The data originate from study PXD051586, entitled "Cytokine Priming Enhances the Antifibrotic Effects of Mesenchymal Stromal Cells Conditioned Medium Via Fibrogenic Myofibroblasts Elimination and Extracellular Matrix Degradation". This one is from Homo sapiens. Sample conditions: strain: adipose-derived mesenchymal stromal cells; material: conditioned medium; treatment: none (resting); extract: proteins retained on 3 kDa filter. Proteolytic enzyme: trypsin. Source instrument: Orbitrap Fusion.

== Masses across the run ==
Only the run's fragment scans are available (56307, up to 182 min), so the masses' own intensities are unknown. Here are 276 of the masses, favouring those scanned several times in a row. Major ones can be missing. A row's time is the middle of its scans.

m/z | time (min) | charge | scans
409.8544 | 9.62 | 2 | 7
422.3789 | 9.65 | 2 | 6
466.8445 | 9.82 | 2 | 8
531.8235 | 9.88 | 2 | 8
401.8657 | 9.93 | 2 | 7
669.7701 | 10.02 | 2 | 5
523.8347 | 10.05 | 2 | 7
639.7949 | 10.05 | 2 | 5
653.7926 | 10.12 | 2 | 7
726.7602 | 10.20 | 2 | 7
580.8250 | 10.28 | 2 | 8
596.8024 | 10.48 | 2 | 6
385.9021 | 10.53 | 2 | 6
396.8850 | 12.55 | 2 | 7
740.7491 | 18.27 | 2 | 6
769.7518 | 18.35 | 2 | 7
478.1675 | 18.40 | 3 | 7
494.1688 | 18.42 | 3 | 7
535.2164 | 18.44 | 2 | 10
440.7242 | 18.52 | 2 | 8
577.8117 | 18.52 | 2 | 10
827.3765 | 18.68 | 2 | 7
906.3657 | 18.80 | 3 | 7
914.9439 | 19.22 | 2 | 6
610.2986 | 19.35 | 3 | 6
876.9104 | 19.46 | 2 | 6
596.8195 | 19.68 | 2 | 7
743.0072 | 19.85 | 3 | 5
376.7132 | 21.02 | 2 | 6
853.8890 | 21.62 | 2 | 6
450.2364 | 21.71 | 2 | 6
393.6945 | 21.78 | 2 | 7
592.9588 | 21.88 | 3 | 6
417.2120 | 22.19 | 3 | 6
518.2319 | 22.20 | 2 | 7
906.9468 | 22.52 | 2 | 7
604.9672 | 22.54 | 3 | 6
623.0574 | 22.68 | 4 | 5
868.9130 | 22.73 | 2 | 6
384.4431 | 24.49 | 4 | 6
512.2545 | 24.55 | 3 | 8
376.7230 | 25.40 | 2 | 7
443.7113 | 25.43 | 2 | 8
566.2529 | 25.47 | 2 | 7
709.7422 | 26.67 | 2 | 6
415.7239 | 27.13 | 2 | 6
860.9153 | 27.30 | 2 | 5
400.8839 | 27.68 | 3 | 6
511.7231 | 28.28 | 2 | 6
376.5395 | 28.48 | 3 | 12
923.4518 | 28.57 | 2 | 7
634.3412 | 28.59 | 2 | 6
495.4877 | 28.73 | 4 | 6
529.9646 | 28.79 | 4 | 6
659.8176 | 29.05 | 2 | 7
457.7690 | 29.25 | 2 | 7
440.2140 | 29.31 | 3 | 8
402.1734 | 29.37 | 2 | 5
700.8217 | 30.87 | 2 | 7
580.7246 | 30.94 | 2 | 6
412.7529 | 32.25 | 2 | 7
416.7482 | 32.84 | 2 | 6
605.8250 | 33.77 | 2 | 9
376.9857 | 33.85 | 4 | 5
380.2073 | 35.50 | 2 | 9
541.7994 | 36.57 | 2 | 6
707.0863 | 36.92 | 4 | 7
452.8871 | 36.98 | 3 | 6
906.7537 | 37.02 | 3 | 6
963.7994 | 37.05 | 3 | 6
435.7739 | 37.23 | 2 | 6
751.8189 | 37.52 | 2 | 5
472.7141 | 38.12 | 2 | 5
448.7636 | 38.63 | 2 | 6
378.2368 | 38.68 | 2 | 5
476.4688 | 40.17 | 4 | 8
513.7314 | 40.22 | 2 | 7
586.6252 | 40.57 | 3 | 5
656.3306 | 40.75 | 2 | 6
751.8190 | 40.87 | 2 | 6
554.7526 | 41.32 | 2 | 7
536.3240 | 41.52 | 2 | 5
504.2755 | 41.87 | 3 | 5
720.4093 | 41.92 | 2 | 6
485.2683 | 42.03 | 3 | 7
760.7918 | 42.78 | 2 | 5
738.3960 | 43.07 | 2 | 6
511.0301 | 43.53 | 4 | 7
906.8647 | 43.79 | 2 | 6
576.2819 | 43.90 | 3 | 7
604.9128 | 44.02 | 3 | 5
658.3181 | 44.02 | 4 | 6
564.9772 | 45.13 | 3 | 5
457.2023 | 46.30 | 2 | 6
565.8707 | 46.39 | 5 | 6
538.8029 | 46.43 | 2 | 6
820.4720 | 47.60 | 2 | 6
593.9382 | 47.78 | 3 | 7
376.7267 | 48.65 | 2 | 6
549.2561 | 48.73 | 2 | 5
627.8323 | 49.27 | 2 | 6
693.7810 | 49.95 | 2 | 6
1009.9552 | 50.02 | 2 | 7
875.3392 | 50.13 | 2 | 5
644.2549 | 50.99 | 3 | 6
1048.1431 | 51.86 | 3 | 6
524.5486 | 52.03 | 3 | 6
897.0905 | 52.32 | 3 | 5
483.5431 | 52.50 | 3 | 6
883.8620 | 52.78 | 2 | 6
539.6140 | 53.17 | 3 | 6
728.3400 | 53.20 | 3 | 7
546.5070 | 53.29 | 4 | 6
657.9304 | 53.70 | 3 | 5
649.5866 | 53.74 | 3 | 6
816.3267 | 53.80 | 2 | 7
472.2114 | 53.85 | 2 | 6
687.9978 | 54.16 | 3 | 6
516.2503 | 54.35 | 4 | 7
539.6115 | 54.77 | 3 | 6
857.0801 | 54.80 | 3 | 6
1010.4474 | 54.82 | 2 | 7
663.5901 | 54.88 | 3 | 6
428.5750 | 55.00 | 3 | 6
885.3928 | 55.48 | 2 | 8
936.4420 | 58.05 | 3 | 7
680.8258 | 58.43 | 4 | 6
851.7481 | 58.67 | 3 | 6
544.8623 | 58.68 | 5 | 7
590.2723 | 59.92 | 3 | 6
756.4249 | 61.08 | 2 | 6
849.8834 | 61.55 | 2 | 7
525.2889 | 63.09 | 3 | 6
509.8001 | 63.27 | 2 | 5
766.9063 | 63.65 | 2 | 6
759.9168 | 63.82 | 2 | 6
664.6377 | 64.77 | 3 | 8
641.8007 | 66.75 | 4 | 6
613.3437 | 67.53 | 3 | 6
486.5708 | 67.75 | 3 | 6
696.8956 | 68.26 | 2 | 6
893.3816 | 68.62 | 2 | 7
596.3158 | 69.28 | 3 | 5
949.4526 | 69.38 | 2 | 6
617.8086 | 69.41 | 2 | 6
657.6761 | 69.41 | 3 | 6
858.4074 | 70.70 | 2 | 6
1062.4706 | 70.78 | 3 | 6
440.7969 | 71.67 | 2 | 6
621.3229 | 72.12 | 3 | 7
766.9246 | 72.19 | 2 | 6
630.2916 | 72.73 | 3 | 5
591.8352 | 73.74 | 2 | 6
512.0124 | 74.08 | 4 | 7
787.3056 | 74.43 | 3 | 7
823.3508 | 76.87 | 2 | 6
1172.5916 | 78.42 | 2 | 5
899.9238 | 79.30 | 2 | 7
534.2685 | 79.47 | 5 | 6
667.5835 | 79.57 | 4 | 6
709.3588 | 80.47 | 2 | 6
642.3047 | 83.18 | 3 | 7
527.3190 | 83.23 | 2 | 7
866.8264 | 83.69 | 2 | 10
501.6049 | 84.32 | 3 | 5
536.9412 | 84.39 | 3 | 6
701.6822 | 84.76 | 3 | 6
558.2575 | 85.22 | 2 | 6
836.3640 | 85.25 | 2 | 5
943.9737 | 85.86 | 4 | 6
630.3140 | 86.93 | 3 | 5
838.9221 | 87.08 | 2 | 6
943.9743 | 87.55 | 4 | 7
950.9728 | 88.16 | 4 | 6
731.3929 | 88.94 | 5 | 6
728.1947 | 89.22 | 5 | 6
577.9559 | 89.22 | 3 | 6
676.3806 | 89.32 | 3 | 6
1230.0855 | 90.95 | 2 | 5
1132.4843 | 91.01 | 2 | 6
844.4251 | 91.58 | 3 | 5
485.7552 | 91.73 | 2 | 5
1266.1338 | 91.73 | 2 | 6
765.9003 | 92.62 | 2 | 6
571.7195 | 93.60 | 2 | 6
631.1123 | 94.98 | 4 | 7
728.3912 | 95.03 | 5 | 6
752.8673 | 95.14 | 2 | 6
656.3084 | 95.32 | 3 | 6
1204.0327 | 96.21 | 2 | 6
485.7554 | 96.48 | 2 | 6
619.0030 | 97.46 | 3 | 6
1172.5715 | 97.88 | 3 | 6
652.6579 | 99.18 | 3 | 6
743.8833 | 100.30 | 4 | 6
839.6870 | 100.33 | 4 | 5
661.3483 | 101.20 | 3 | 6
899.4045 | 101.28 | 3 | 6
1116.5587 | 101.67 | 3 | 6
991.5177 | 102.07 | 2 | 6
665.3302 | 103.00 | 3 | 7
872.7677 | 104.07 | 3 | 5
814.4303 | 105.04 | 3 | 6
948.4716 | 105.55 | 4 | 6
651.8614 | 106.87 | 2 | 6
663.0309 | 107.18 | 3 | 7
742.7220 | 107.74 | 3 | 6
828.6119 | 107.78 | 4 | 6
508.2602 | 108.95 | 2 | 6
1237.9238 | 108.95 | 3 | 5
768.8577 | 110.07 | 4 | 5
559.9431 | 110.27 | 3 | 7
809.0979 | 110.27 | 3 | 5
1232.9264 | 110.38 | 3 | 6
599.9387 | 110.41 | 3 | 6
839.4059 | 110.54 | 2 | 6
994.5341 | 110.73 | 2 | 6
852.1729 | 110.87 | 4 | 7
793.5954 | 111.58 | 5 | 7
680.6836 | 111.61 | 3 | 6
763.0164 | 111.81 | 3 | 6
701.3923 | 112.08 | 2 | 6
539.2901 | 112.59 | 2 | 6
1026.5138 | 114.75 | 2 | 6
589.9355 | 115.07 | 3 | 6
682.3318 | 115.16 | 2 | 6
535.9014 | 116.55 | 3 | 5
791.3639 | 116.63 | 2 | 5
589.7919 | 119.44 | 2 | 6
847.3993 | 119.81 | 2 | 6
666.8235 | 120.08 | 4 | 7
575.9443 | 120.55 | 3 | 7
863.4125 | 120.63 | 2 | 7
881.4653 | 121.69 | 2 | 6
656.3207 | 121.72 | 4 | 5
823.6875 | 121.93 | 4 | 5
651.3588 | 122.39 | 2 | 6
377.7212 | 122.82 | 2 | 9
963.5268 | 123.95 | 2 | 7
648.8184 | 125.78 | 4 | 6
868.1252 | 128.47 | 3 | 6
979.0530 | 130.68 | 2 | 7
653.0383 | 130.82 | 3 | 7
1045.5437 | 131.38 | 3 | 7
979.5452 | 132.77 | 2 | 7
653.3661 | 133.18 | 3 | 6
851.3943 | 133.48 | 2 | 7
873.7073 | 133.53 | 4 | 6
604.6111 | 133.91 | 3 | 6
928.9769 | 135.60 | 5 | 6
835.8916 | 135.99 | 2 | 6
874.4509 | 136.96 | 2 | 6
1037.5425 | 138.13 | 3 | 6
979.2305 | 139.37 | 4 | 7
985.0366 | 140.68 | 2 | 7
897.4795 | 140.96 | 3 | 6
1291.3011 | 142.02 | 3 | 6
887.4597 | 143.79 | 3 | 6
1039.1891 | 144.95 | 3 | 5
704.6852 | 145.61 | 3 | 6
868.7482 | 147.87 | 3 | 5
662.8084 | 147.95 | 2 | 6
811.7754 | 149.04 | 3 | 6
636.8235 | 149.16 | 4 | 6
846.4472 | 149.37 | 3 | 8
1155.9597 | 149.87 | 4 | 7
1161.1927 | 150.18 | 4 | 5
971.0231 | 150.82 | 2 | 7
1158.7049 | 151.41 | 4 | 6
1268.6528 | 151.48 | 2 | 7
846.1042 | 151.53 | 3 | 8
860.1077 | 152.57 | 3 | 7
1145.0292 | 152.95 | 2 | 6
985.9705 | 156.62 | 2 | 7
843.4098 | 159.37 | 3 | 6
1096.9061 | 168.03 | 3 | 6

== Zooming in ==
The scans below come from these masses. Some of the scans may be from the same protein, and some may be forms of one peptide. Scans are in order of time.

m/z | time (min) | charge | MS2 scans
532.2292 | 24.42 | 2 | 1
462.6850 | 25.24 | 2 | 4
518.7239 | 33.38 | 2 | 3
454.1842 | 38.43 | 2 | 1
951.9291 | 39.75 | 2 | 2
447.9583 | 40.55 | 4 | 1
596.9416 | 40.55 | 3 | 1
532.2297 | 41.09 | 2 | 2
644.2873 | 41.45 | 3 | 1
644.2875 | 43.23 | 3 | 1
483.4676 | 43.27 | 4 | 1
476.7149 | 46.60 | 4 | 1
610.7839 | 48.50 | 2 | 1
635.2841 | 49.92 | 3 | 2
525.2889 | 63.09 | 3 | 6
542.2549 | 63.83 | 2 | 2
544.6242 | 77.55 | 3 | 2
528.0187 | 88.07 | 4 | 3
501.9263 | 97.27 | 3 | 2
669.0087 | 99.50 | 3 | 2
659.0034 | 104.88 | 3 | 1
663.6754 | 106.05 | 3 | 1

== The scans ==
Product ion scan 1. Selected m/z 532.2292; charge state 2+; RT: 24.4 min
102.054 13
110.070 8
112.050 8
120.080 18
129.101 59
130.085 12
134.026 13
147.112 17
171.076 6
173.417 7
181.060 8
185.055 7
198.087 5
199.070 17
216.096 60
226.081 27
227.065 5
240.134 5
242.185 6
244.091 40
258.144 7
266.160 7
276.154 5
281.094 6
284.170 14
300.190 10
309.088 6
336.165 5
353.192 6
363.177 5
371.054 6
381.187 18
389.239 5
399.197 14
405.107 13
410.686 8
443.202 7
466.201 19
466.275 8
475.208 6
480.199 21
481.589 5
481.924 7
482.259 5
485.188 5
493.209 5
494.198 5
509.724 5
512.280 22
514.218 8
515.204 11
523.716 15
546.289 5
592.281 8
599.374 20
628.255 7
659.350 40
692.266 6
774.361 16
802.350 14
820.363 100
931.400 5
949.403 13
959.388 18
Candidate: NEC(cm)FLS(fo)HK
Reliability: highly likely, 90%
Other possibilities: nothing close
Fragment assignments:
y1	147.112
y2	284.170
y3	399.197
y4	512.280
y5	659.350
y6	820.363
y6²⁺	410.686
y7	949.403
y7²⁺	475.208
b2	244.091
b3	405.107
y1-H2O	129.101
y1-NH3	130.085
y2-H2O	266.160
y3-H2O	381.187
y6-H2O	802.350
y7-H2O	931.400
y7-H2O²⁺	466.201
b2-H2O	226.081
b2-NH3	227.065
a2	216.096
p-NH3²⁺	523.716
int C(cm)F-CO	281.094
int C(cm)F	309.088
imm E	102.054
imm H	110.070
imm F	120.080

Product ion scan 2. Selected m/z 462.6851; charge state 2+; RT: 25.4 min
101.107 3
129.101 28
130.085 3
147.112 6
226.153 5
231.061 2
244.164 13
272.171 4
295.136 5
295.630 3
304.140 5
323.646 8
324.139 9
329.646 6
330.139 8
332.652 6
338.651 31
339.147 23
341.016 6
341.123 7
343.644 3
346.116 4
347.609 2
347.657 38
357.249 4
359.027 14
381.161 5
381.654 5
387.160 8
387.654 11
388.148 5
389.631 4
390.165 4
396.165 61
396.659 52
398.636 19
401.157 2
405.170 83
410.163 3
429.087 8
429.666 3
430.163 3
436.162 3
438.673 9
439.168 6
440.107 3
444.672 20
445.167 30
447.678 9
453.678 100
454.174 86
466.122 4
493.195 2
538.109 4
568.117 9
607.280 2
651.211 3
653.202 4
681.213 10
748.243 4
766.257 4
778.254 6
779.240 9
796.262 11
Candidate: DDSPDLPK plus a calcium ion in place of two protons (+37.947 Da), site not determined
Reliability: highly likely, 90%
Other possibilities: nothing close
Fragment assignments:
y1	147.112
y2	244.164
y3	357.249
y5	607.280
y5²⁺	304.140
y6²⁺	347.657
y7²⁺	405.170
b2	231.061
b5	568.117
b7	778.254
y1-H2O	129.101
y1-NH3	130.085
y2-H2O	226.153
y4-NH3	493.195
y5-H2O²⁺	295.136
y5-NH3²⁺	295.630
y6-H2O²⁺	338.651
y6-NH3²⁺	339.147
y7-H2O²⁺	396.165
y7-NH3²⁺	396.659
p-H2O²⁺	453.678
p-NH3²⁺	454.174
imm K	101.107

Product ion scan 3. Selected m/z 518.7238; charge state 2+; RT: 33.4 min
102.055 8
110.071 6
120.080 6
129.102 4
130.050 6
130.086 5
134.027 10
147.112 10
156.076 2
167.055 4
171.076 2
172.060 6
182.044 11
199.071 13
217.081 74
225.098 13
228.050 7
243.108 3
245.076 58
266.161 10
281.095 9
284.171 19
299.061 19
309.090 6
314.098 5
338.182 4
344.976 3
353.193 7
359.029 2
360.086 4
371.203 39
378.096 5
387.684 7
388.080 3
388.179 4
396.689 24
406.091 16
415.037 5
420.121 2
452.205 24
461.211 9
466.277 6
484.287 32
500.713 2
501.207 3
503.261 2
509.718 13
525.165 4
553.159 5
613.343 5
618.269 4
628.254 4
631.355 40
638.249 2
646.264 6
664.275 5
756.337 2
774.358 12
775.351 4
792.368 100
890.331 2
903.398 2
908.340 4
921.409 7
Candidate: N(deam)EC(cm)FLSHK
Reliability: almost certain, 99%
Other possibilities: nothing close
Fragment assignments:
y1	147.112
y2	284.171
y3	371.203
y4	484.287
y5	631.355
y6	792.368
y6²⁺	396.689
y7	921.409
y7²⁺	461.211
b2	245.076
b3	406.091
b4	553.159
b7	890.331
y1-H2O	129.102
y1-NH3	130.086
y2-H2O	266.161
y3-H2O	353.193
y4-H2O	466.277
y5-H2O	613.343
y6-H2O	774.358
y6-H2O²⁺	387.684
y6-NH3²⁺	388.179
y7-H2O	903.398
y7-H2O²⁺	452.205
b2-NH3	228.050
b3-H2O	388.080
a2	217.081
a3	378.096
a4	525.165
p-H2O²⁺	509.718
int SH	225.098
int C(cm)F-CO	281.095
int C(cm)F	309.090
int LSH	338.182
imm E	102.055
imm H	110.071
imm F	120.080

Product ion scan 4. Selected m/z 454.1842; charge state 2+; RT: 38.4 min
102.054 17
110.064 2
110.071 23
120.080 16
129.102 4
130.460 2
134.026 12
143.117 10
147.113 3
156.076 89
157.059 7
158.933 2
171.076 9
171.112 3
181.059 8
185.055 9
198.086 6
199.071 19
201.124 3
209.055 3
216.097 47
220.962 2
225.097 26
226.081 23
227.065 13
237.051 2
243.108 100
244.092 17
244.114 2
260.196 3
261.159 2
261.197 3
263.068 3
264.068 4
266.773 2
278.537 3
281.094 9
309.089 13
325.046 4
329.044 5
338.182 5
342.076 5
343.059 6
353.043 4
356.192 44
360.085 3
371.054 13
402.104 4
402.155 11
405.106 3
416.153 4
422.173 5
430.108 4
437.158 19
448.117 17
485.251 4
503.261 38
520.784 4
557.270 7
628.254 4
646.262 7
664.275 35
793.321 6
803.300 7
Compared with scan 1, the neutral mass is about 156.09 Da lighter. Shared peaks include scan 1's b2 and b3. Shifted by that mass: scan 1's y3 to 243.108 (y2 here), y4 to 356.192 (y3 here), y5 to 503.261 (y4 here), y6 to 664.275 (y5 here), y7 to 793.321 (y6 here).
Candidate: NEC(cm)FLSH
Reliability: almost certain, 99%
Other possibilities: nothing close
Fragment assignments:
y1	156.076
y2	243.108
y3	356.192
y4	503.261
y5	664.275
y6	793.321
b2	244.092
b3	405.106
y2-H2O	225.097
y3-H2O	338.182
y4-H2O	485.251
y5-H2O	646.262
b2-H2O	226.081
b2-NH3	227.065
a2	216.097
int LS	201.124
int FL	261.159
int C(cm)F-CO	281.094
int C(cm)F	309.089
int C(cm)FL	422.173
imm E	102.054
imm H	110.071
imm F	120.080

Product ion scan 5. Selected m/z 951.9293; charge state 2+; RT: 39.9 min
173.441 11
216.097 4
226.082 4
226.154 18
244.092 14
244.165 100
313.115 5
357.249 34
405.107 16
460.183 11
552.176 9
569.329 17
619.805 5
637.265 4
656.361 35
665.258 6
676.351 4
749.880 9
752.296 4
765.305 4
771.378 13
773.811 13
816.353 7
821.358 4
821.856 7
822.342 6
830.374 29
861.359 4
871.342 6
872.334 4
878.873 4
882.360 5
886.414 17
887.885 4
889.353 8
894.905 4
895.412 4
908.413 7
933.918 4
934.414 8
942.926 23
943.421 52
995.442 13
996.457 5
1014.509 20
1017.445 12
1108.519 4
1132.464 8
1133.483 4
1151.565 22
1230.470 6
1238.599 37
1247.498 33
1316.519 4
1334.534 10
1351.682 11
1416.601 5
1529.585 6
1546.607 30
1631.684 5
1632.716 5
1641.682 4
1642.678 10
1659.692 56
Relative to scan 4, the neutral mass is about 995.49 Da heavier. Recurring here: that scan's b2 and b3. Moved by the same mass: that scan's y1 to 1151.565 (y10 here), y2 to 1238.599 (y11 here), y3 to 1351.682 (y12 here).
Candidate: NEC(cm)FLSHKDDSPDLPK
Reliability: almost certain, 99%
Other possibilities: nothing close
Fragment assignments:
y2	244.165
y3	357.249
y5	569.329
y6	656.361
y7	771.378
y8	886.414
y9	1014.509
y10	1151.565
y11	1238.599
y11²⁺	619.805
y12	1351.682
y12²⁺	676.351
y13²⁺	749.880
y15²⁺	894.905
b2	244.092
b3	405.107
b4	552.176
b5	665.258
b6	752.296
b7	889.353
b8	1017.445
b9	1132.464
b10	1247.498
b11	1334.534
b13	1546.607
b13²⁺	773.811
b14	1659.692
b15²⁺	878.873
y2-H2O	226.154
b2-H2O	226.082
b7-H2O	871.342
b10-NH3	1230.470
b11-H2O	1316.519
b13-NH3	1529.585
b14-H2O	1641.682
b14-NH3	1642.678
a2	216.097
a5	637.265
a7	861.359
p-H2O²⁺	942.926
p-NH3²⁺	943.421
y15²⁺ iso1	895.412

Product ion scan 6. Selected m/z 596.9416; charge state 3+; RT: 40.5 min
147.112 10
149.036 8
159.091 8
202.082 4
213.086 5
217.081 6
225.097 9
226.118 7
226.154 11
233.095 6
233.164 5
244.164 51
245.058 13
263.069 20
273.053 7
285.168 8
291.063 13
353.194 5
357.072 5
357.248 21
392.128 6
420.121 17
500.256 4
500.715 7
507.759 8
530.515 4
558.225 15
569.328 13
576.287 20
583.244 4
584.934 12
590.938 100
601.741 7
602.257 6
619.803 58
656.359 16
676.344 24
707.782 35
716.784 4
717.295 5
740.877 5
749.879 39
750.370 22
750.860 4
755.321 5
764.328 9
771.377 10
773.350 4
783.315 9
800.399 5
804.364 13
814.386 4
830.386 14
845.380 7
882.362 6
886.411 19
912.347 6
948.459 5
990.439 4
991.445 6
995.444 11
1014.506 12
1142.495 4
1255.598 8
Compared with scan 5, this peptide measures about 114.04 Da lighter. The peaks in common include that scan's y3, y5, y6, y8, y9, y11²⁺, y12²⁺ and y13²⁺. Shifted by that mass, divided by the ion's charge: scan 5's b3 to 291.063 (b2 here), b13²⁺ to 716.784 (b12²⁺ here).
Candidate: EC(cm)FLSHKDDSPDLPK
Reliability: almost certain, 99%
Other possibilities: nothing close
Fragment assignments:
y1	147.112
y2	244.164
y3	357.248
y5	569.328
y5²⁺	285.168
y6	656.359
y8	886.411
y9	1014.506
y9²⁺	507.759
y10²⁺	576.287
y11²⁺	619.803
y12²⁺	676.344
y13²⁺	749.879
y13³⁺	500.256
y14²⁺	830.386
b2	291.063
b12²⁺	716.784
y2-H2O	226.154
y13-H2O²⁺	740.877
b2-H2O	273.053
b3-H2O	420.121
b8-H2O²⁺	500.715
b9-H2O²⁺	558.225
b10-H2O²⁺	601.741
b12-H2O²⁺	707.782
b13-H2O²⁺	764.328
a2	263.069
p-H2O³⁺	590.938
int PD	213.086
int SH	225.097
int SHK	353.194

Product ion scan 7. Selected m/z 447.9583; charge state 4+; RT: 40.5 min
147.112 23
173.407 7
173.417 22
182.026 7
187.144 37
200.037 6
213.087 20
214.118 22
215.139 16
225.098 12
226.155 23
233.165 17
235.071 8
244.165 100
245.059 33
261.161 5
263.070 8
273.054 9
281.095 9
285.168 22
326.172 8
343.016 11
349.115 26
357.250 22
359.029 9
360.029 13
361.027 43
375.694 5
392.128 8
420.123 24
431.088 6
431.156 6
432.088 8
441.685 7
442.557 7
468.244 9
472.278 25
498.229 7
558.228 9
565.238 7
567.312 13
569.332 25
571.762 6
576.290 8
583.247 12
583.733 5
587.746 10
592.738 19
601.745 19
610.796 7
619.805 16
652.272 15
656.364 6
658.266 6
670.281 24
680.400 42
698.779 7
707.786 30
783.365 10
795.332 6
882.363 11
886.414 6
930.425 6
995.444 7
Same neutral mass as scan 6, in a different charge state and at about the same time. Shared peaks include scan 6's y2, y3, y5, y5²⁺, y6, y8, y10²⁺ and y11²⁺.
Candidate: EC(cm)FLSHKDDSPDLPK
Reliability: almost certain, 99%
Other possibilities: nothing close
Fragment assignments:
y1	147.112
y2	244.165
y3	357.250
y4	472.278
y5	569.332
y5²⁺	285.168
y6	656.364
y8	886.414
y10²⁺	576.290
y11²⁺	619.805
y2-H2O	226.155
y11-H2O²⁺	610.796
b2-H2O	273.054
b3-H2O	420.123
b9-H2O²⁺	558.228
b10-H2O²⁺	601.745
b12-H2O²⁺	707.786
a2	263.070
int PDL	326.172

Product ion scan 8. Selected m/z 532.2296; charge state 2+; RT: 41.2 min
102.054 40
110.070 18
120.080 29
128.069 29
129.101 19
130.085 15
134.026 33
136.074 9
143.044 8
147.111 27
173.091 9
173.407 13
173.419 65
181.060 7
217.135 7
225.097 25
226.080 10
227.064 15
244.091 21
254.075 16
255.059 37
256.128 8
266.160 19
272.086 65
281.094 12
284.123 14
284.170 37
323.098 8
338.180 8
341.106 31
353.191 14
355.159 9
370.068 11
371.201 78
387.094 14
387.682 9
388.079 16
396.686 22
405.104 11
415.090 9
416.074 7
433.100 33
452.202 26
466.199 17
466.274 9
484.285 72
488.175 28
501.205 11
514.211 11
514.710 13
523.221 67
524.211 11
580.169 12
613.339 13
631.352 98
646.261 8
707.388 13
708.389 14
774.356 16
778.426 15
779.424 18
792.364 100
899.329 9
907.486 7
Relative to scan 3, the neutral mass is about 27.01 Da heavier. Shared peaks include that scan's y1, y2, y3, y4, y5, y6 and y6²⁺. Shifted by that mass: scan 3's b2 to 272.086, b3 to 433.100, b4 to 580.169.
Candidate: (fo)-NEC(cm)FLSHK
Reliability: highly likely, 85%
Other possibilities: anything else (less likely, 15%)
Fragment assignments:
y1	147.111
y2	284.170
y3	371.201
y4	484.285
y5	631.352
y6	792.364
y6²⁺	396.686
b1	143.044
b2	272.086
b3	433.100
b4	580.169
y1-H2O	129.101
y1-NH3	130.085
y2-H2O	266.160
y3-H2O	353.191
y4-H2O	466.274
y5-H2O	613.339
y6-H2O	774.356
y6-H2O²⁺	387.682
y7-H2O²⁺	452.202
b2-H2O	254.075
b2-NH3	255.059
b3-H2O	415.090
b3-NH3	416.074
b7-H2O	899.329
a2	244.091
a3	405.104
p-H2O²⁺	523.221
int SH	225.097
int LSH	338.180
imm E	102.054
imm H	110.070
imm F	120.080

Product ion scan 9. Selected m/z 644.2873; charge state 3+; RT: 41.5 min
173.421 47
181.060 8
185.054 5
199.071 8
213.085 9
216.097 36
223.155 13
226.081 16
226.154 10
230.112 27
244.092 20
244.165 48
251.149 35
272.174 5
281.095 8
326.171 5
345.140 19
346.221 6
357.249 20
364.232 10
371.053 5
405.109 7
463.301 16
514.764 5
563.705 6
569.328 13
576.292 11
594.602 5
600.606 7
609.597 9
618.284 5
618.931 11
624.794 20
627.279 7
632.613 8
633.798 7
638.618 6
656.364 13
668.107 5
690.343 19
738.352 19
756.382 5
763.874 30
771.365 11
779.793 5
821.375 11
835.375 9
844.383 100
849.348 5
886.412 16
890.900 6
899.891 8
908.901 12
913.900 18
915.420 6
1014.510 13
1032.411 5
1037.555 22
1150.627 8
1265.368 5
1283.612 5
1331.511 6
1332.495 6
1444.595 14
Against scan 5, this peptide measures about 28.00 Da heavier. The peaks in common include scan 5's b2, b3, y2, y3, y5, y6, y8 and y9. Moved by the same mass, divided by the ion's charge: scan 5's y11²⁺ to 633.798, y12²⁺ to 690.343, y13²⁺ to 763.874, y15²⁺ to 908.901.
Candidate: NEC(cm)FLS(fo)HKDDSPDLPK
Reliability: highly likely, 90%
Other possibilities: nothing close
Fragment assignments:
y2	244.165
y3	357.249
y5	569.328
y6	656.364
y8	886.412
y9	1014.510
y10²⁺	576.292
y11²⁺	633.798
y12²⁺	690.343
y13²⁺	763.874
y14²⁺	844.383
y15²⁺	908.901
b2	244.092
b3	405.109
y2-H2O	226.154
y11-H2O²⁺	624.794
y14-H2O²⁺	835.375
y15-H2O²⁺	899.891
b2-H2O	226.081
a2	216.097
p-NH3³⁺	638.618
int PD	213.085
int PDL	326.171

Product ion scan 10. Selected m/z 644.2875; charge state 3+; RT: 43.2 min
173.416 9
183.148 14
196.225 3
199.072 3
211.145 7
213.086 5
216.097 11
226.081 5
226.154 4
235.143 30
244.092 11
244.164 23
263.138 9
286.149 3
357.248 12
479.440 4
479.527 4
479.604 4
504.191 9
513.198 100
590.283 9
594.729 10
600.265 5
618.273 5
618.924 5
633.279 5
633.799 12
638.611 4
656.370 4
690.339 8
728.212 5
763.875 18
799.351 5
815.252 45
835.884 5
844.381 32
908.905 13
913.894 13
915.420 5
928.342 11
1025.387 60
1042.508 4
The same precursor as scan 9, but 2 min later. A modification may sit on another residue here, which would move the fragments between the two sites. The peaks in common include scan 9's b2, y2, y3, y11²⁺, y12²⁺, y13²⁺, y14²⁺ and y15²⁺.
Candidate: NEC(cm)FLSHK(fo)DDSPDLPK
Reliability: more likely than not, 70%
Other possibilities: NEC(cm)FLSHKDDS(fo)PDLPK (less likely, 15%); anything else (less likely, 15%)
The site of the modification is ambiguous.
Fragment assignments for the leading candidate:
y2	244.164
y3	357.248
y9	1042.508
y10²⁺	590.283
y11²⁺	633.799
y12²⁺	690.339
y13²⁺	763.875
y14²⁺	844.381
y15²⁺	908.905
b2	244.092
y2-H2O	226.154
b2-H2O	226.081
a2	216.097
p-NH3³⁺	638.611

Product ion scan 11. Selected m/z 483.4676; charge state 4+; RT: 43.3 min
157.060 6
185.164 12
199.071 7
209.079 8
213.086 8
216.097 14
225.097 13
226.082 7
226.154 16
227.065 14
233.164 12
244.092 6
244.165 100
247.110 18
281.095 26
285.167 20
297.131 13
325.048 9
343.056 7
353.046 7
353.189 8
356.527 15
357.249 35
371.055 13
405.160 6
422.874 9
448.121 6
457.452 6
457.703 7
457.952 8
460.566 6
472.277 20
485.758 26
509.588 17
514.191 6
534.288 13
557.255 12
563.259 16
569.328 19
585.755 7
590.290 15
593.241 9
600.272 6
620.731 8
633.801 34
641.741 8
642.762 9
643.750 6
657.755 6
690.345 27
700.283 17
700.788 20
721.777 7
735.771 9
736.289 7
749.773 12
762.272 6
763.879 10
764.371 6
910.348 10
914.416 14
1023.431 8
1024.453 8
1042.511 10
Same neutral mass as scan 9, at another charge, but 2 min later. A modification may sit on another residue here, which would move the fragments between the two sites. Shared peaks include scan 9's b2, y2, y3, y5, y11²⁺, y12²⁺ and y13²⁺.
Candidate: NEC(cm)FLSHKDDS(fo)PDLPK
Reliability: more likely than not, 80%
Other possibilities: NEC(cm)FLSHK(fo)DDSPDLPK (less likely, 5%); anything else (less likely, 15%)
The site of the modification is ambiguous.
Fragment assignments for the leading candidate:
y2	244.165
y3	357.249
y4	472.277
y5	569.328
y5²⁺	285.167
y8	914.416
y8²⁺	457.703
y9	1042.511
y10²⁺	590.290
y11²⁺	633.801
y11³⁺	422.874
y12²⁺	690.345
y12³⁺	460.566
y13²⁺	763.879
y13³⁺	509.588
y14³⁺	563.259
b2	244.092
y2-H2O	226.154
b2-H2O	226.082
b2-NH3	227.065
b12-NH3²⁺	721.777
a2	216.097
int S(fo)P	213.086
int SH	225.097

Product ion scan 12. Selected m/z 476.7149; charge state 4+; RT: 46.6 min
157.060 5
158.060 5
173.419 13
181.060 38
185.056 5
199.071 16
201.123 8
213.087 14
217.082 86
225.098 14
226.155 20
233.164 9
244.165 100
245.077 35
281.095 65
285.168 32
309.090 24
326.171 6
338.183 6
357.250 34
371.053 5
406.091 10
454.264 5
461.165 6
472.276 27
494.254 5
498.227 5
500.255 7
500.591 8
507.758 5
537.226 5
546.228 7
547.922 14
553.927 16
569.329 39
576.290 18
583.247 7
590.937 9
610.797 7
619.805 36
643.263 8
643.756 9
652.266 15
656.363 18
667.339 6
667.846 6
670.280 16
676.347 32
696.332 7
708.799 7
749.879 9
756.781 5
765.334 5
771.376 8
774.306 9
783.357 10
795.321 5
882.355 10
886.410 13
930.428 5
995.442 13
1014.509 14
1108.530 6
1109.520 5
Against scan 5, this peptide measures about 0.99 Da heavier. The peaks in common include scan 5's y3, y5, y6, y8, y9, y11²⁺, y12²⁺ and y13²⁺. Moved by the same mass, divided by the ion's charge: scan 5's b2 to 245.077, b3 to 406.091, b13²⁺ to 774.306.
Candidate: N(deam)EC(cm)FLSHKDDSPDLPK
Reliability: highly likely, 95%
Other possibilities: nothing close
Fragment assignments:
y2	244.165
y3	357.250
y4	472.276
y5	569.329
y5²⁺	285.168
y6	656.363
y8	886.410
y9	1014.509
y9²⁺	507.758
y10²⁺	576.290
y11²⁺	619.805
y12²⁺	676.347
y13²⁺	749.879
y13³⁺	500.255
y14³⁺	553.927
b2	245.077
b3	406.091
b13²⁺	774.306
y2-H2O	226.155
y4-H2O	454.264
y11-H2O²⁺	610.797
y12-H2O²⁺	667.339
a2	217.082
int LS	201.123
int PD	213.087
int SH	225.098
int C(cm)F-CO	281.095
int C(cm)F	309.090
int PDL	326.171
int LSH	338.183
y13³⁺ iso1	500.591
y12-H2O²⁺ iso1	667.846

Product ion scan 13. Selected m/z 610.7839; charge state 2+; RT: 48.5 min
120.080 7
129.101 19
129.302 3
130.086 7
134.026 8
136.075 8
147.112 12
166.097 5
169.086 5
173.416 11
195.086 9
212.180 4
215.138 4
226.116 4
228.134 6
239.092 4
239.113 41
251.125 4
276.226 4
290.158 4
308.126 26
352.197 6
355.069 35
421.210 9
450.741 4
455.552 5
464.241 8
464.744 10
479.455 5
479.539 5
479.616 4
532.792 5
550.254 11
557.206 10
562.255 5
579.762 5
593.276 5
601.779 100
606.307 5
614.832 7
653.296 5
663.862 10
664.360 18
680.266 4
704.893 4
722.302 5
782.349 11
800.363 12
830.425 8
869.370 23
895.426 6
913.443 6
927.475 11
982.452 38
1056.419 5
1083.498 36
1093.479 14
Candidate: HTLFGDELC(cm)K
Reliability: almost certain, 99%
Other possibilities: nothing close
Fragment assignments:
y1	147.112
y2	308.126
y3	421.210
y4	550.254
y6	722.302
y7	869.370
y8	982.452
y9	1083.498
b2	239.113
b3	352.197
b7	800.363
b8	913.443
y1-H2O	129.101
y1-NH3	130.086
b6-H2O	653.296
b7-H2O	782.349
b8-H2O	895.426
p-H2O²⁺	601.779
int TL	215.138
imm F	120.080

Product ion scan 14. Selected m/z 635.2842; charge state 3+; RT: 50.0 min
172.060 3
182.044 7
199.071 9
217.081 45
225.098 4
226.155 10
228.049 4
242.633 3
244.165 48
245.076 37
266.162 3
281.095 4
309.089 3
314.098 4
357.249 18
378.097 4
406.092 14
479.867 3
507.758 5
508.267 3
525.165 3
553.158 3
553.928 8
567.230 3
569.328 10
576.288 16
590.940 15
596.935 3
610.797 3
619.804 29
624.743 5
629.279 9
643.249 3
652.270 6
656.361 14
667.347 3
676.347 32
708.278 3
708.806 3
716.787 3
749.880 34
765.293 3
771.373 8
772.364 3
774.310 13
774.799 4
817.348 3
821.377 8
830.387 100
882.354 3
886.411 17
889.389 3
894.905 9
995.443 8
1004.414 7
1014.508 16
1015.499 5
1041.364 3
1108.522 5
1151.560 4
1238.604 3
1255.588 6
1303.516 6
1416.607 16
Same neutral mass as scan 12, at another charge, but 3 min later. Recurring here: that scan's y8, y9, y9²⁺, y10²⁺, y11²⁺, y12²⁺, y13²⁺ and y14³⁺.
Candidate: N(deam)EC(cm)FLSHKDDSPDLPK
Reliability: almost certain, 98%
Other possibilities: nothing close
Fragment assignments:
y2	244.165
y3	357.249
y5	569.328
y6	656.361
y8	886.411
y9	1014.508
y9²⁺	507.758
y10	1151.560
y10²⁺	576.288
y11	1238.604
y11²⁺	619.804
y12²⁺	676.347
y13²⁺	749.880
y14²⁺	830.387
y14³⁺	553.928
y15²⁺	894.905
b2	245.076
b3	406.092
b4	553.158
b9²⁺	567.230
b10²⁺	624.743
b12²⁺	716.787
y2-H2O	226.155
y11-H2O²⁺	610.797
y14-H2O²⁺	821.377
b2-NH3	228.049
b12-NH3²⁺	708.278
b13-H2O²⁺	765.293
a2	217.081
a3	378.097
a4	525.165
p-H2O³⁺	629.279
int SH	225.098
int HK	266.162
int C(cm)F-CO	281.095
int C(cm)F	309.089

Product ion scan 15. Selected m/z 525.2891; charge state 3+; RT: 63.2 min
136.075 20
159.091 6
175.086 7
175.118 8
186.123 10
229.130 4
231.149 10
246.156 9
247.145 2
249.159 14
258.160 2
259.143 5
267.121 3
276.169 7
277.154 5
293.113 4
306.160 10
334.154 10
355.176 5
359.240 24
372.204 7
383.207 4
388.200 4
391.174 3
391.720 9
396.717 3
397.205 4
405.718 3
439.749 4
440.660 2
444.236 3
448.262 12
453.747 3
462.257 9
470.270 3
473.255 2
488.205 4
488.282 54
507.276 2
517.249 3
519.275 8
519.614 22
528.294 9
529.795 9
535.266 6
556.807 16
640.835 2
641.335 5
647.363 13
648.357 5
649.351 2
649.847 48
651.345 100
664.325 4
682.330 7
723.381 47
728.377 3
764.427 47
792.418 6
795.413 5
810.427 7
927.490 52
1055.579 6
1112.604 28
Candidate: KFWGKYLYEIAR
Reliability: almost certain, 99%
Other possibilities: nothing close
Fragment assignments:
y1	175.118
y2	246.156
y3	359.240
y4	488.282
y5	651.345
y6	764.427
y7	927.490
y8	1055.579
y8²⁺	528.294
y9	1112.604
y9²⁺	556.807
y10²⁺	649.847
y11²⁺	723.381
b2	276.169
b4	519.275
b5	647.363
b6	810.427
b6²⁺	405.718
y2-NH3	229.130
y4-H2O	470.270
y10-H2O²⁺	640.835
y10-NH3²⁺	641.335
b2-H2O	258.160
b2-NH3	259.143
b3-H2O	444.236
b6-H2O	792.418
b6-H2O²⁺	396.717
b6-NH3²⁺	397.205
b7-NH3²⁺	453.747
p-NH3³⁺	519.614
int GK	186.123
int YL-CO	249.159
int YL	277.154
int YE	293.113
int FW-CO	306.160
int FW	334.154
int WGK	372.204
int FWG	391.174
int WGKY	535.266
imm Y	136.075
imm W	159.091

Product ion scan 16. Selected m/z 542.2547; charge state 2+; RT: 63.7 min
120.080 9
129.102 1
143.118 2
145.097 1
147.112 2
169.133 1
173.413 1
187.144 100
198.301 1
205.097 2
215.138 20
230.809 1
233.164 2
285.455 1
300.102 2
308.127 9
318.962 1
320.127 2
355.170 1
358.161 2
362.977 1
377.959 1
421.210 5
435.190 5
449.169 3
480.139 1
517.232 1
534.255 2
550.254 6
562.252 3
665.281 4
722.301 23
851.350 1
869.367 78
Compared with scan 13, this peptide measures about 137.06 Da lighter. Shared peaks include scan 13's y1, y2, y3, y4, y6 and y7. Shifted by that mass: that scan's b3 to 215.138 (b2 here).
Candidate: TLFGDELC(cm)K
Reliability: almost certain, 99%
Other possibilities: nothing close
Fragment assignments:
y1	147.112
y2	308.127
y3	421.210
y4	550.254
y5	665.281
y6	722.301
y7	869.367
y7²⁺	435.190
b2	215.138
b5	534.255
y1-H2O	129.102
y7-H2O	851.350
a2	187.144
int FG	205.097
int DEL	358.161
int FGDE	449.169
imm F	120.080

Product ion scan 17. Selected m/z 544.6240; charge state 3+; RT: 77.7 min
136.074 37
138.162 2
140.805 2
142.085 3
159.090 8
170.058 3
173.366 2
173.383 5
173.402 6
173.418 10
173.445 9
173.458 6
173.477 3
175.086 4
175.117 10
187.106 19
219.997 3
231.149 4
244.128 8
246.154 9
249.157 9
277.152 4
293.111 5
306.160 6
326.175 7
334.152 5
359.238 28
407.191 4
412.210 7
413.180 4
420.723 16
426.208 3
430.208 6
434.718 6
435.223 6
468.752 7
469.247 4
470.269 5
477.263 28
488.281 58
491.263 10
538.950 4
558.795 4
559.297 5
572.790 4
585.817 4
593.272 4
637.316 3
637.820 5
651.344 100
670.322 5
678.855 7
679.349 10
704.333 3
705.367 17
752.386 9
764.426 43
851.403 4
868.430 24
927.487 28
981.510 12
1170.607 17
Against scan 15, the neutral mass is about 58.00 Da heavier. Shared peaks include scan 15's y1, y2, y3, y4, y5, y6 and y7. Moved by the same mass, divided by the ion's charge: that scan's b5 to 705.367, b6 to 868.430, b6²⁺ to 434.718, y9 to 1170.607, y9²⁺ to 585.817.
Candidate: KFWGK(cm)YLYEIAR
Reliability: more likely than not, 70%
Other possibilities: anything else (less likely, 30%)
Fragment assignments:
y1	175.117
y2	246.154
y3	359.238
y4	488.281
y5	651.344
y5²⁺	326.175
y6	764.426
y7	927.487
y9	1170.607
y9²⁺	585.817
y10²⁺	678.855
y11²⁺	752.386
b5	705.367
b6	868.430
b6²⁺	434.718
b7	981.510
b7²⁺	491.263
b8²⁺	572.790
b9²⁺	637.316
y4-H2O	470.269
y10-NH3²⁺	670.322
b6-NH3	851.403
b6-NH3²⁺	426.208
p-NH3³⁺	538.950
int GK(cm)	244.128
int YL-CO	249.157
int YL	277.152
int YE	293.111
int FW-CO	306.160
int FW	334.152
int GK(cm)Y	407.191
int WGK(cm)	430.208
int WGK(cm)Y	593.272
imm Y	136.074
imm W	159.090
b6²⁺ iso1	435.223
b9²⁺ iso1	637.820

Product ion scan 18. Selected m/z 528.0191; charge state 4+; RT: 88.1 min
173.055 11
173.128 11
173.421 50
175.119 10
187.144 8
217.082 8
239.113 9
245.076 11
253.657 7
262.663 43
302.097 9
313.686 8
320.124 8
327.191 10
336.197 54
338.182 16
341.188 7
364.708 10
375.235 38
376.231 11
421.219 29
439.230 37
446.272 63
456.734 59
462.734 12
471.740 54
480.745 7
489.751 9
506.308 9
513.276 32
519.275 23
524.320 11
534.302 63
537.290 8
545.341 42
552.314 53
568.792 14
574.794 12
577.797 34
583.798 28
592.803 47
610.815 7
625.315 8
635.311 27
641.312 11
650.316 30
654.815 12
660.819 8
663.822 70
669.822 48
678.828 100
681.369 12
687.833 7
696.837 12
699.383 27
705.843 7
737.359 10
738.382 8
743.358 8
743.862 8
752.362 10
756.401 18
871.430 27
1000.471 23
Candidate: SLHTLFGDELC(cm)K(hex)VASLR
Reliability: highly likely, 90%
Other possibilities: nothing close
Fragment assignments:
y1	175.119
y3	375.235
y4	446.272
y5	545.341
y11²⁺	705.843
b3	338.182
b4	439.230
b5	552.314
b6	699.383
b7	756.401
b8	871.430
b9	1000.471
y7-H2O²⁺	489.751
y9-H2O²⁺	610.815
y11-H2O²⁺	696.837
b4-H2O	421.219
b5-H2O	534.302
b6-H2O	681.369
b6-H2O²⁺	341.188
a2	173.128
a5	524.320
int GDE	302.097
int FGD	320.124

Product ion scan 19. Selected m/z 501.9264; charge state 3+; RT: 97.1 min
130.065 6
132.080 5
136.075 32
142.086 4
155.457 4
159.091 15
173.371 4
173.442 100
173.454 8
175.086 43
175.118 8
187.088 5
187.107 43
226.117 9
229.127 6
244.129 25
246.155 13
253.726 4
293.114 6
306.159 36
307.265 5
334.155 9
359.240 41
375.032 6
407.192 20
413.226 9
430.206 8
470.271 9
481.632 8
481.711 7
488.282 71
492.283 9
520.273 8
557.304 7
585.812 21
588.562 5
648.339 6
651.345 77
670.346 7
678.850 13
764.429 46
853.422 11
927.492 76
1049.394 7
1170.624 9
Compared with scan 15, the neutral mass is about 70.09 Da lighter. The peaks in common include that scan's y1, y2, y3, y4, y5, y6 and y7.
Candidate: FWGK(cm)YLYEIAR
Reliability: more likely than not, 75%
Other possibilities: anything else (less likely, 25%)
Fragment assignments:
y1	175.118
y2	246.155
y3	359.240
y4	488.282
y5	651.345
y6	764.429
y7	927.492
y8²⁺	557.304
y9	1170.624
y9²⁺	585.812
y10²⁺	678.850
b2	334.155
b6	853.422
y2-NH3	229.127
y4-H2O	470.271
a2	306.159
int GK(cm)	244.129
int YE	293.114
int GK(cm)Y	407.192
int WGK(cm)	430.206
int GK(cm)YL	520.273
imm Y	136.075
imm W	159.091

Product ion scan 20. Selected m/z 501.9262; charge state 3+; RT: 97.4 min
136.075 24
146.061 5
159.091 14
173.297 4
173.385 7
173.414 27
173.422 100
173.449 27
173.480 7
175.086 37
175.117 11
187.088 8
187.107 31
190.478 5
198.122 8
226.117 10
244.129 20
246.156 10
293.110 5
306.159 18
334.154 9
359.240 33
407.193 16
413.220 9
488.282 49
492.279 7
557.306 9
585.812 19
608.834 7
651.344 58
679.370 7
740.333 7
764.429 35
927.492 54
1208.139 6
Against scan 15, the neutral mass is about 70.09 Da lighter. Shared peaks include that scan's y1, y2, y3, y4, y5, y6 and y7. Moved by the same mass: that scan's b6 to 740.333 (b5 here).
Candidate: FWGK(cm)YLYEIAR
Reliability: more likely than not, 75%
Other possibilities: anything else (less likely, 25%)
Fragment assignments:
y1	175.117
y2	246.156
y3	359.240
y4	488.282
y5	651.344
y6	764.429
y7	927.492
y9²⁺	585.812
b2	334.154
b5	740.333
a2	306.159
int GK(cm)	244.129
int YE	293.110
int GK(cm)Y	407.193
imm Y	136.075
imm W	159.091

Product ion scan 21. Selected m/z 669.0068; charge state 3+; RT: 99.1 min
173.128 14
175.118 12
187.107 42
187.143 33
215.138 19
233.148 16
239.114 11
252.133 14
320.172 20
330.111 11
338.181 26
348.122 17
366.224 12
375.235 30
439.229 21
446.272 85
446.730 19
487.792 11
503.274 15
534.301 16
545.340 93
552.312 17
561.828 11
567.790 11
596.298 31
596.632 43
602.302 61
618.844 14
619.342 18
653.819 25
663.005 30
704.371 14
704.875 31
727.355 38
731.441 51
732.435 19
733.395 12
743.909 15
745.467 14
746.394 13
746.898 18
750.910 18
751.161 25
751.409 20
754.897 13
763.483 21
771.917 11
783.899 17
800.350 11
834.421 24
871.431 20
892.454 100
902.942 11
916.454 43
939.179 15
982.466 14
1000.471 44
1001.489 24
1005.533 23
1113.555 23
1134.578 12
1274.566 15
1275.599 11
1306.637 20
Compared with scan 18, this peptide measures about 104.05 Da lighter. Recurring here: scan 18's b4, b5, b8, b9, y1, y3, y4 and y5. Shifted by that mass, divided by the ion's charge: scan 18's y11²⁺ to 653.819.
Candidate: SLHTLFGDELC(cm)K(cm)VASLR
Reliability: more likely than not, 75%
Other possibilities: anything else (less likely, 25%)
Fragment assignments:
y1	175.118
y3	375.235
y4	446.272
y5	545.340
y6	731.441
y6²⁺	366.224
y7	892.454
y7²⁺	446.730
y8	1005.533
y8²⁺	503.274
y9	1134.578
y9²⁺	567.790
y11	1306.637
y11²⁺	653.819
y12²⁺	727.355
y13²⁺	783.899
y14²⁺	834.421
y15²⁺	902.942
y15³⁺	602.302
b3	338.181
b4	439.229
b5	552.312
b8	871.431
b9	1000.471
b10	1113.555
b11	1274.566
b3-H2O	320.172
b5-H2O	534.301
b9-H2O	982.466
a2	173.128
p-H2O³⁺	663.005
int TL-CO	187.143
int TL	215.138
int HT	239.114
int C(cm)K(cm)	348.122

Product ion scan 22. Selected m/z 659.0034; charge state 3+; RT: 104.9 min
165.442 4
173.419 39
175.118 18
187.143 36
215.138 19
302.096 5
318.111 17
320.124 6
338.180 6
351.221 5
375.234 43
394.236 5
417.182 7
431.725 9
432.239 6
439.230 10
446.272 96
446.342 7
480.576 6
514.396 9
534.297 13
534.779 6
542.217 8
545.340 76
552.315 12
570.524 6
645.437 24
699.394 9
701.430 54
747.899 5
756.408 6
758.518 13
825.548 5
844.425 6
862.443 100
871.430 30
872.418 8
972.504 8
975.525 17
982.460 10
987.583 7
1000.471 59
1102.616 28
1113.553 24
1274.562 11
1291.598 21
Compared with scan 18, the neutral mass is about 134.06 Da lighter. The peaks in common include that scan's b5, b7, b8, b9, y1, y3, y4 and y5.
Candidate: SLHTLFGDELC(cm)K(fo)VASLR
Reliability: highly likely, 90%
Other possibilities: nothing close
Fragment assignments:
y1	175.118
y3	375.234
y4	446.272
y5	545.340
y6	701.430
y6²⁺	351.221
y7	862.443
y7²⁺	431.725
y8	975.525
b3	338.180
b4	439.230
b5	552.315
b7	756.408
b8	871.430
b9	1000.471
b10	1113.553
b11	1274.562
y7-H2O	844.425
b5-H2O	534.297
b9-H2O	982.460
int TL-CO	187.143
int TL	215.138
int GDE	302.096
int C(cm)K(fo)	318.111
int FGD	320.124
int C(cm)K(fo)V	417.182

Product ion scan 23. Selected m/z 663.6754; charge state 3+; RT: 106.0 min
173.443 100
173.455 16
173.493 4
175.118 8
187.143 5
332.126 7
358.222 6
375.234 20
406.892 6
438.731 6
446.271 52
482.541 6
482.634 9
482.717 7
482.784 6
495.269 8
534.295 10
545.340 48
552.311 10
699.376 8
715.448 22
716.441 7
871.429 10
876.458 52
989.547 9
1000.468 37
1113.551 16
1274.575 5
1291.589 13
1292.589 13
Against scan 22, the neutral mass is about 14.02 Da heavier. Shared peaks include scan 22's b8, b9, b10, b11, y1, y3, y4 and y5. Shifted by that mass, divided by the ion's charge: that scan's y6 to 715.448, y6²⁺ to 358.222, y7 to 876.458, y7²⁺ to 438.731, y8 to 989.547.
Candidate: SLHTLFGDELC(cm)K(ac)VASLR
Reliability: highly likely, 90%
Other possibilities: nothing close
Fragment assignments:
y1	175.118
y3	375.234
y4	446.271
y5	545.340
y6	715.448
y6²⁺	358.222
y7	876.458
y7²⁺	438.731
y8	989.547
y8²⁺	495.269
b5	552.311
b6	699.376
b8	871.429
b9	1000.468
b10	1113.551
b11	1274.575
b5-H2O	534.295
int C(cm)K(ac)	332.126

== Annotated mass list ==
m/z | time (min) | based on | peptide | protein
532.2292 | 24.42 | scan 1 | NEC(cm)FLS(fo)HK | ALB of Bos taurus, a contaminant
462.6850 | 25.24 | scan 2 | DDSPDLPK with a calcium ion in place of two protons (+37.947 Da); the site is not settled | ALB of Bos taurus, a contaminant
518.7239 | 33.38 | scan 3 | N(deam)EC(cm)FLSHK | ALB of Bos taurus, a contaminant
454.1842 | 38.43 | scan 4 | NEC(cm)FLSH | ALB of Bos taurus, a contaminant
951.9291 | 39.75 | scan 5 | NEC(cm)FLSHKDDSPDLPK | ALB of Bos taurus, a contaminant
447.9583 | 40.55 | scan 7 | EC(cm)FLSHKDDSPDLPK | ALB of Bos taurus, a contaminant
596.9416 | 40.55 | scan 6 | EC(cm)FLSHKDDSPDLPK | ALB of Bos taurus, a contaminant
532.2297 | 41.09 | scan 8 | (fo)-NEC(cm)FLSHK | ALB of Bos taurus, a contaminant
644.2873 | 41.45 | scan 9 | NEC(cm)FLS(fo)HKDDSPDLPK | ALB of Bos taurus, a contaminant
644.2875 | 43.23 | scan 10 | NEC(cm)FLSHK(fo)DDSPDLPK (site uncertain) | ALB of Bos taurus, a contaminant
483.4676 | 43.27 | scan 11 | NEC(cm)FLSHKDDS(fo)PDLPK (site uncertain) | ALB of Bos taurus, a contaminant
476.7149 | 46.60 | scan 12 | N(deam)EC(cm)FLSHKDDSPDLPK | ALB of Bos taurus, a contaminant
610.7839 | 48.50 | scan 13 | HTLFGDELC(cm)K | ALB of Bos taurus, a contaminant
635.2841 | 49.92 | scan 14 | N(deam)EC(cm)FLSHKDDSPDLPK | ALB of Bos taurus, a contaminant
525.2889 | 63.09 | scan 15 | KFWGKYLYEIAR | ALB of Bos taurus, a contaminant
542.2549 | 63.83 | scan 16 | TLFGDELC(cm)K | ALB of Bos taurus, a contaminant
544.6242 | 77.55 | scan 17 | KFWGK(cm)YLYEIAR (uncertain) | ALB of Bos taurus, a contaminant, if the peptide is right
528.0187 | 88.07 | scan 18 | SLHTLFGDELC(cm)K(hex)VASLR | ALB of Bos taurus, a contaminant
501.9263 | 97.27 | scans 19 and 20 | FWGK(cm)YLYEIAR (uncertain) | ALB of Bos taurus, a contaminant, if the peptide is right
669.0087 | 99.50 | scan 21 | SLHTLFGDELC(cm)K(cm)VASLR (uncertain) | ALB of Bos taurus, a contaminant, if the peptide is right
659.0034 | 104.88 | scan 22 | SLHTLFGDELC(cm)K(fo)VASLR | ALB of Bos taurus, a contaminant
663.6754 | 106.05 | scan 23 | SLHTLFGDELC(cm)K(ac)VASLR | ALB of Bos taurus, a contaminant

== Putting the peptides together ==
- Scans 1, 2, 3, 4, 5, 6, 7, 8, 9, 10, 11, 12, 13, 14, 15, 16, 18, 22 and 23: 9 peptides of Albumin (ALB, P02769, Bos taurus), a common contaminant. These scans cover residues 89-105, 123-138 and 156-167 of its 607 residues. Scans 17, 19, 20 and 21 may belong here too.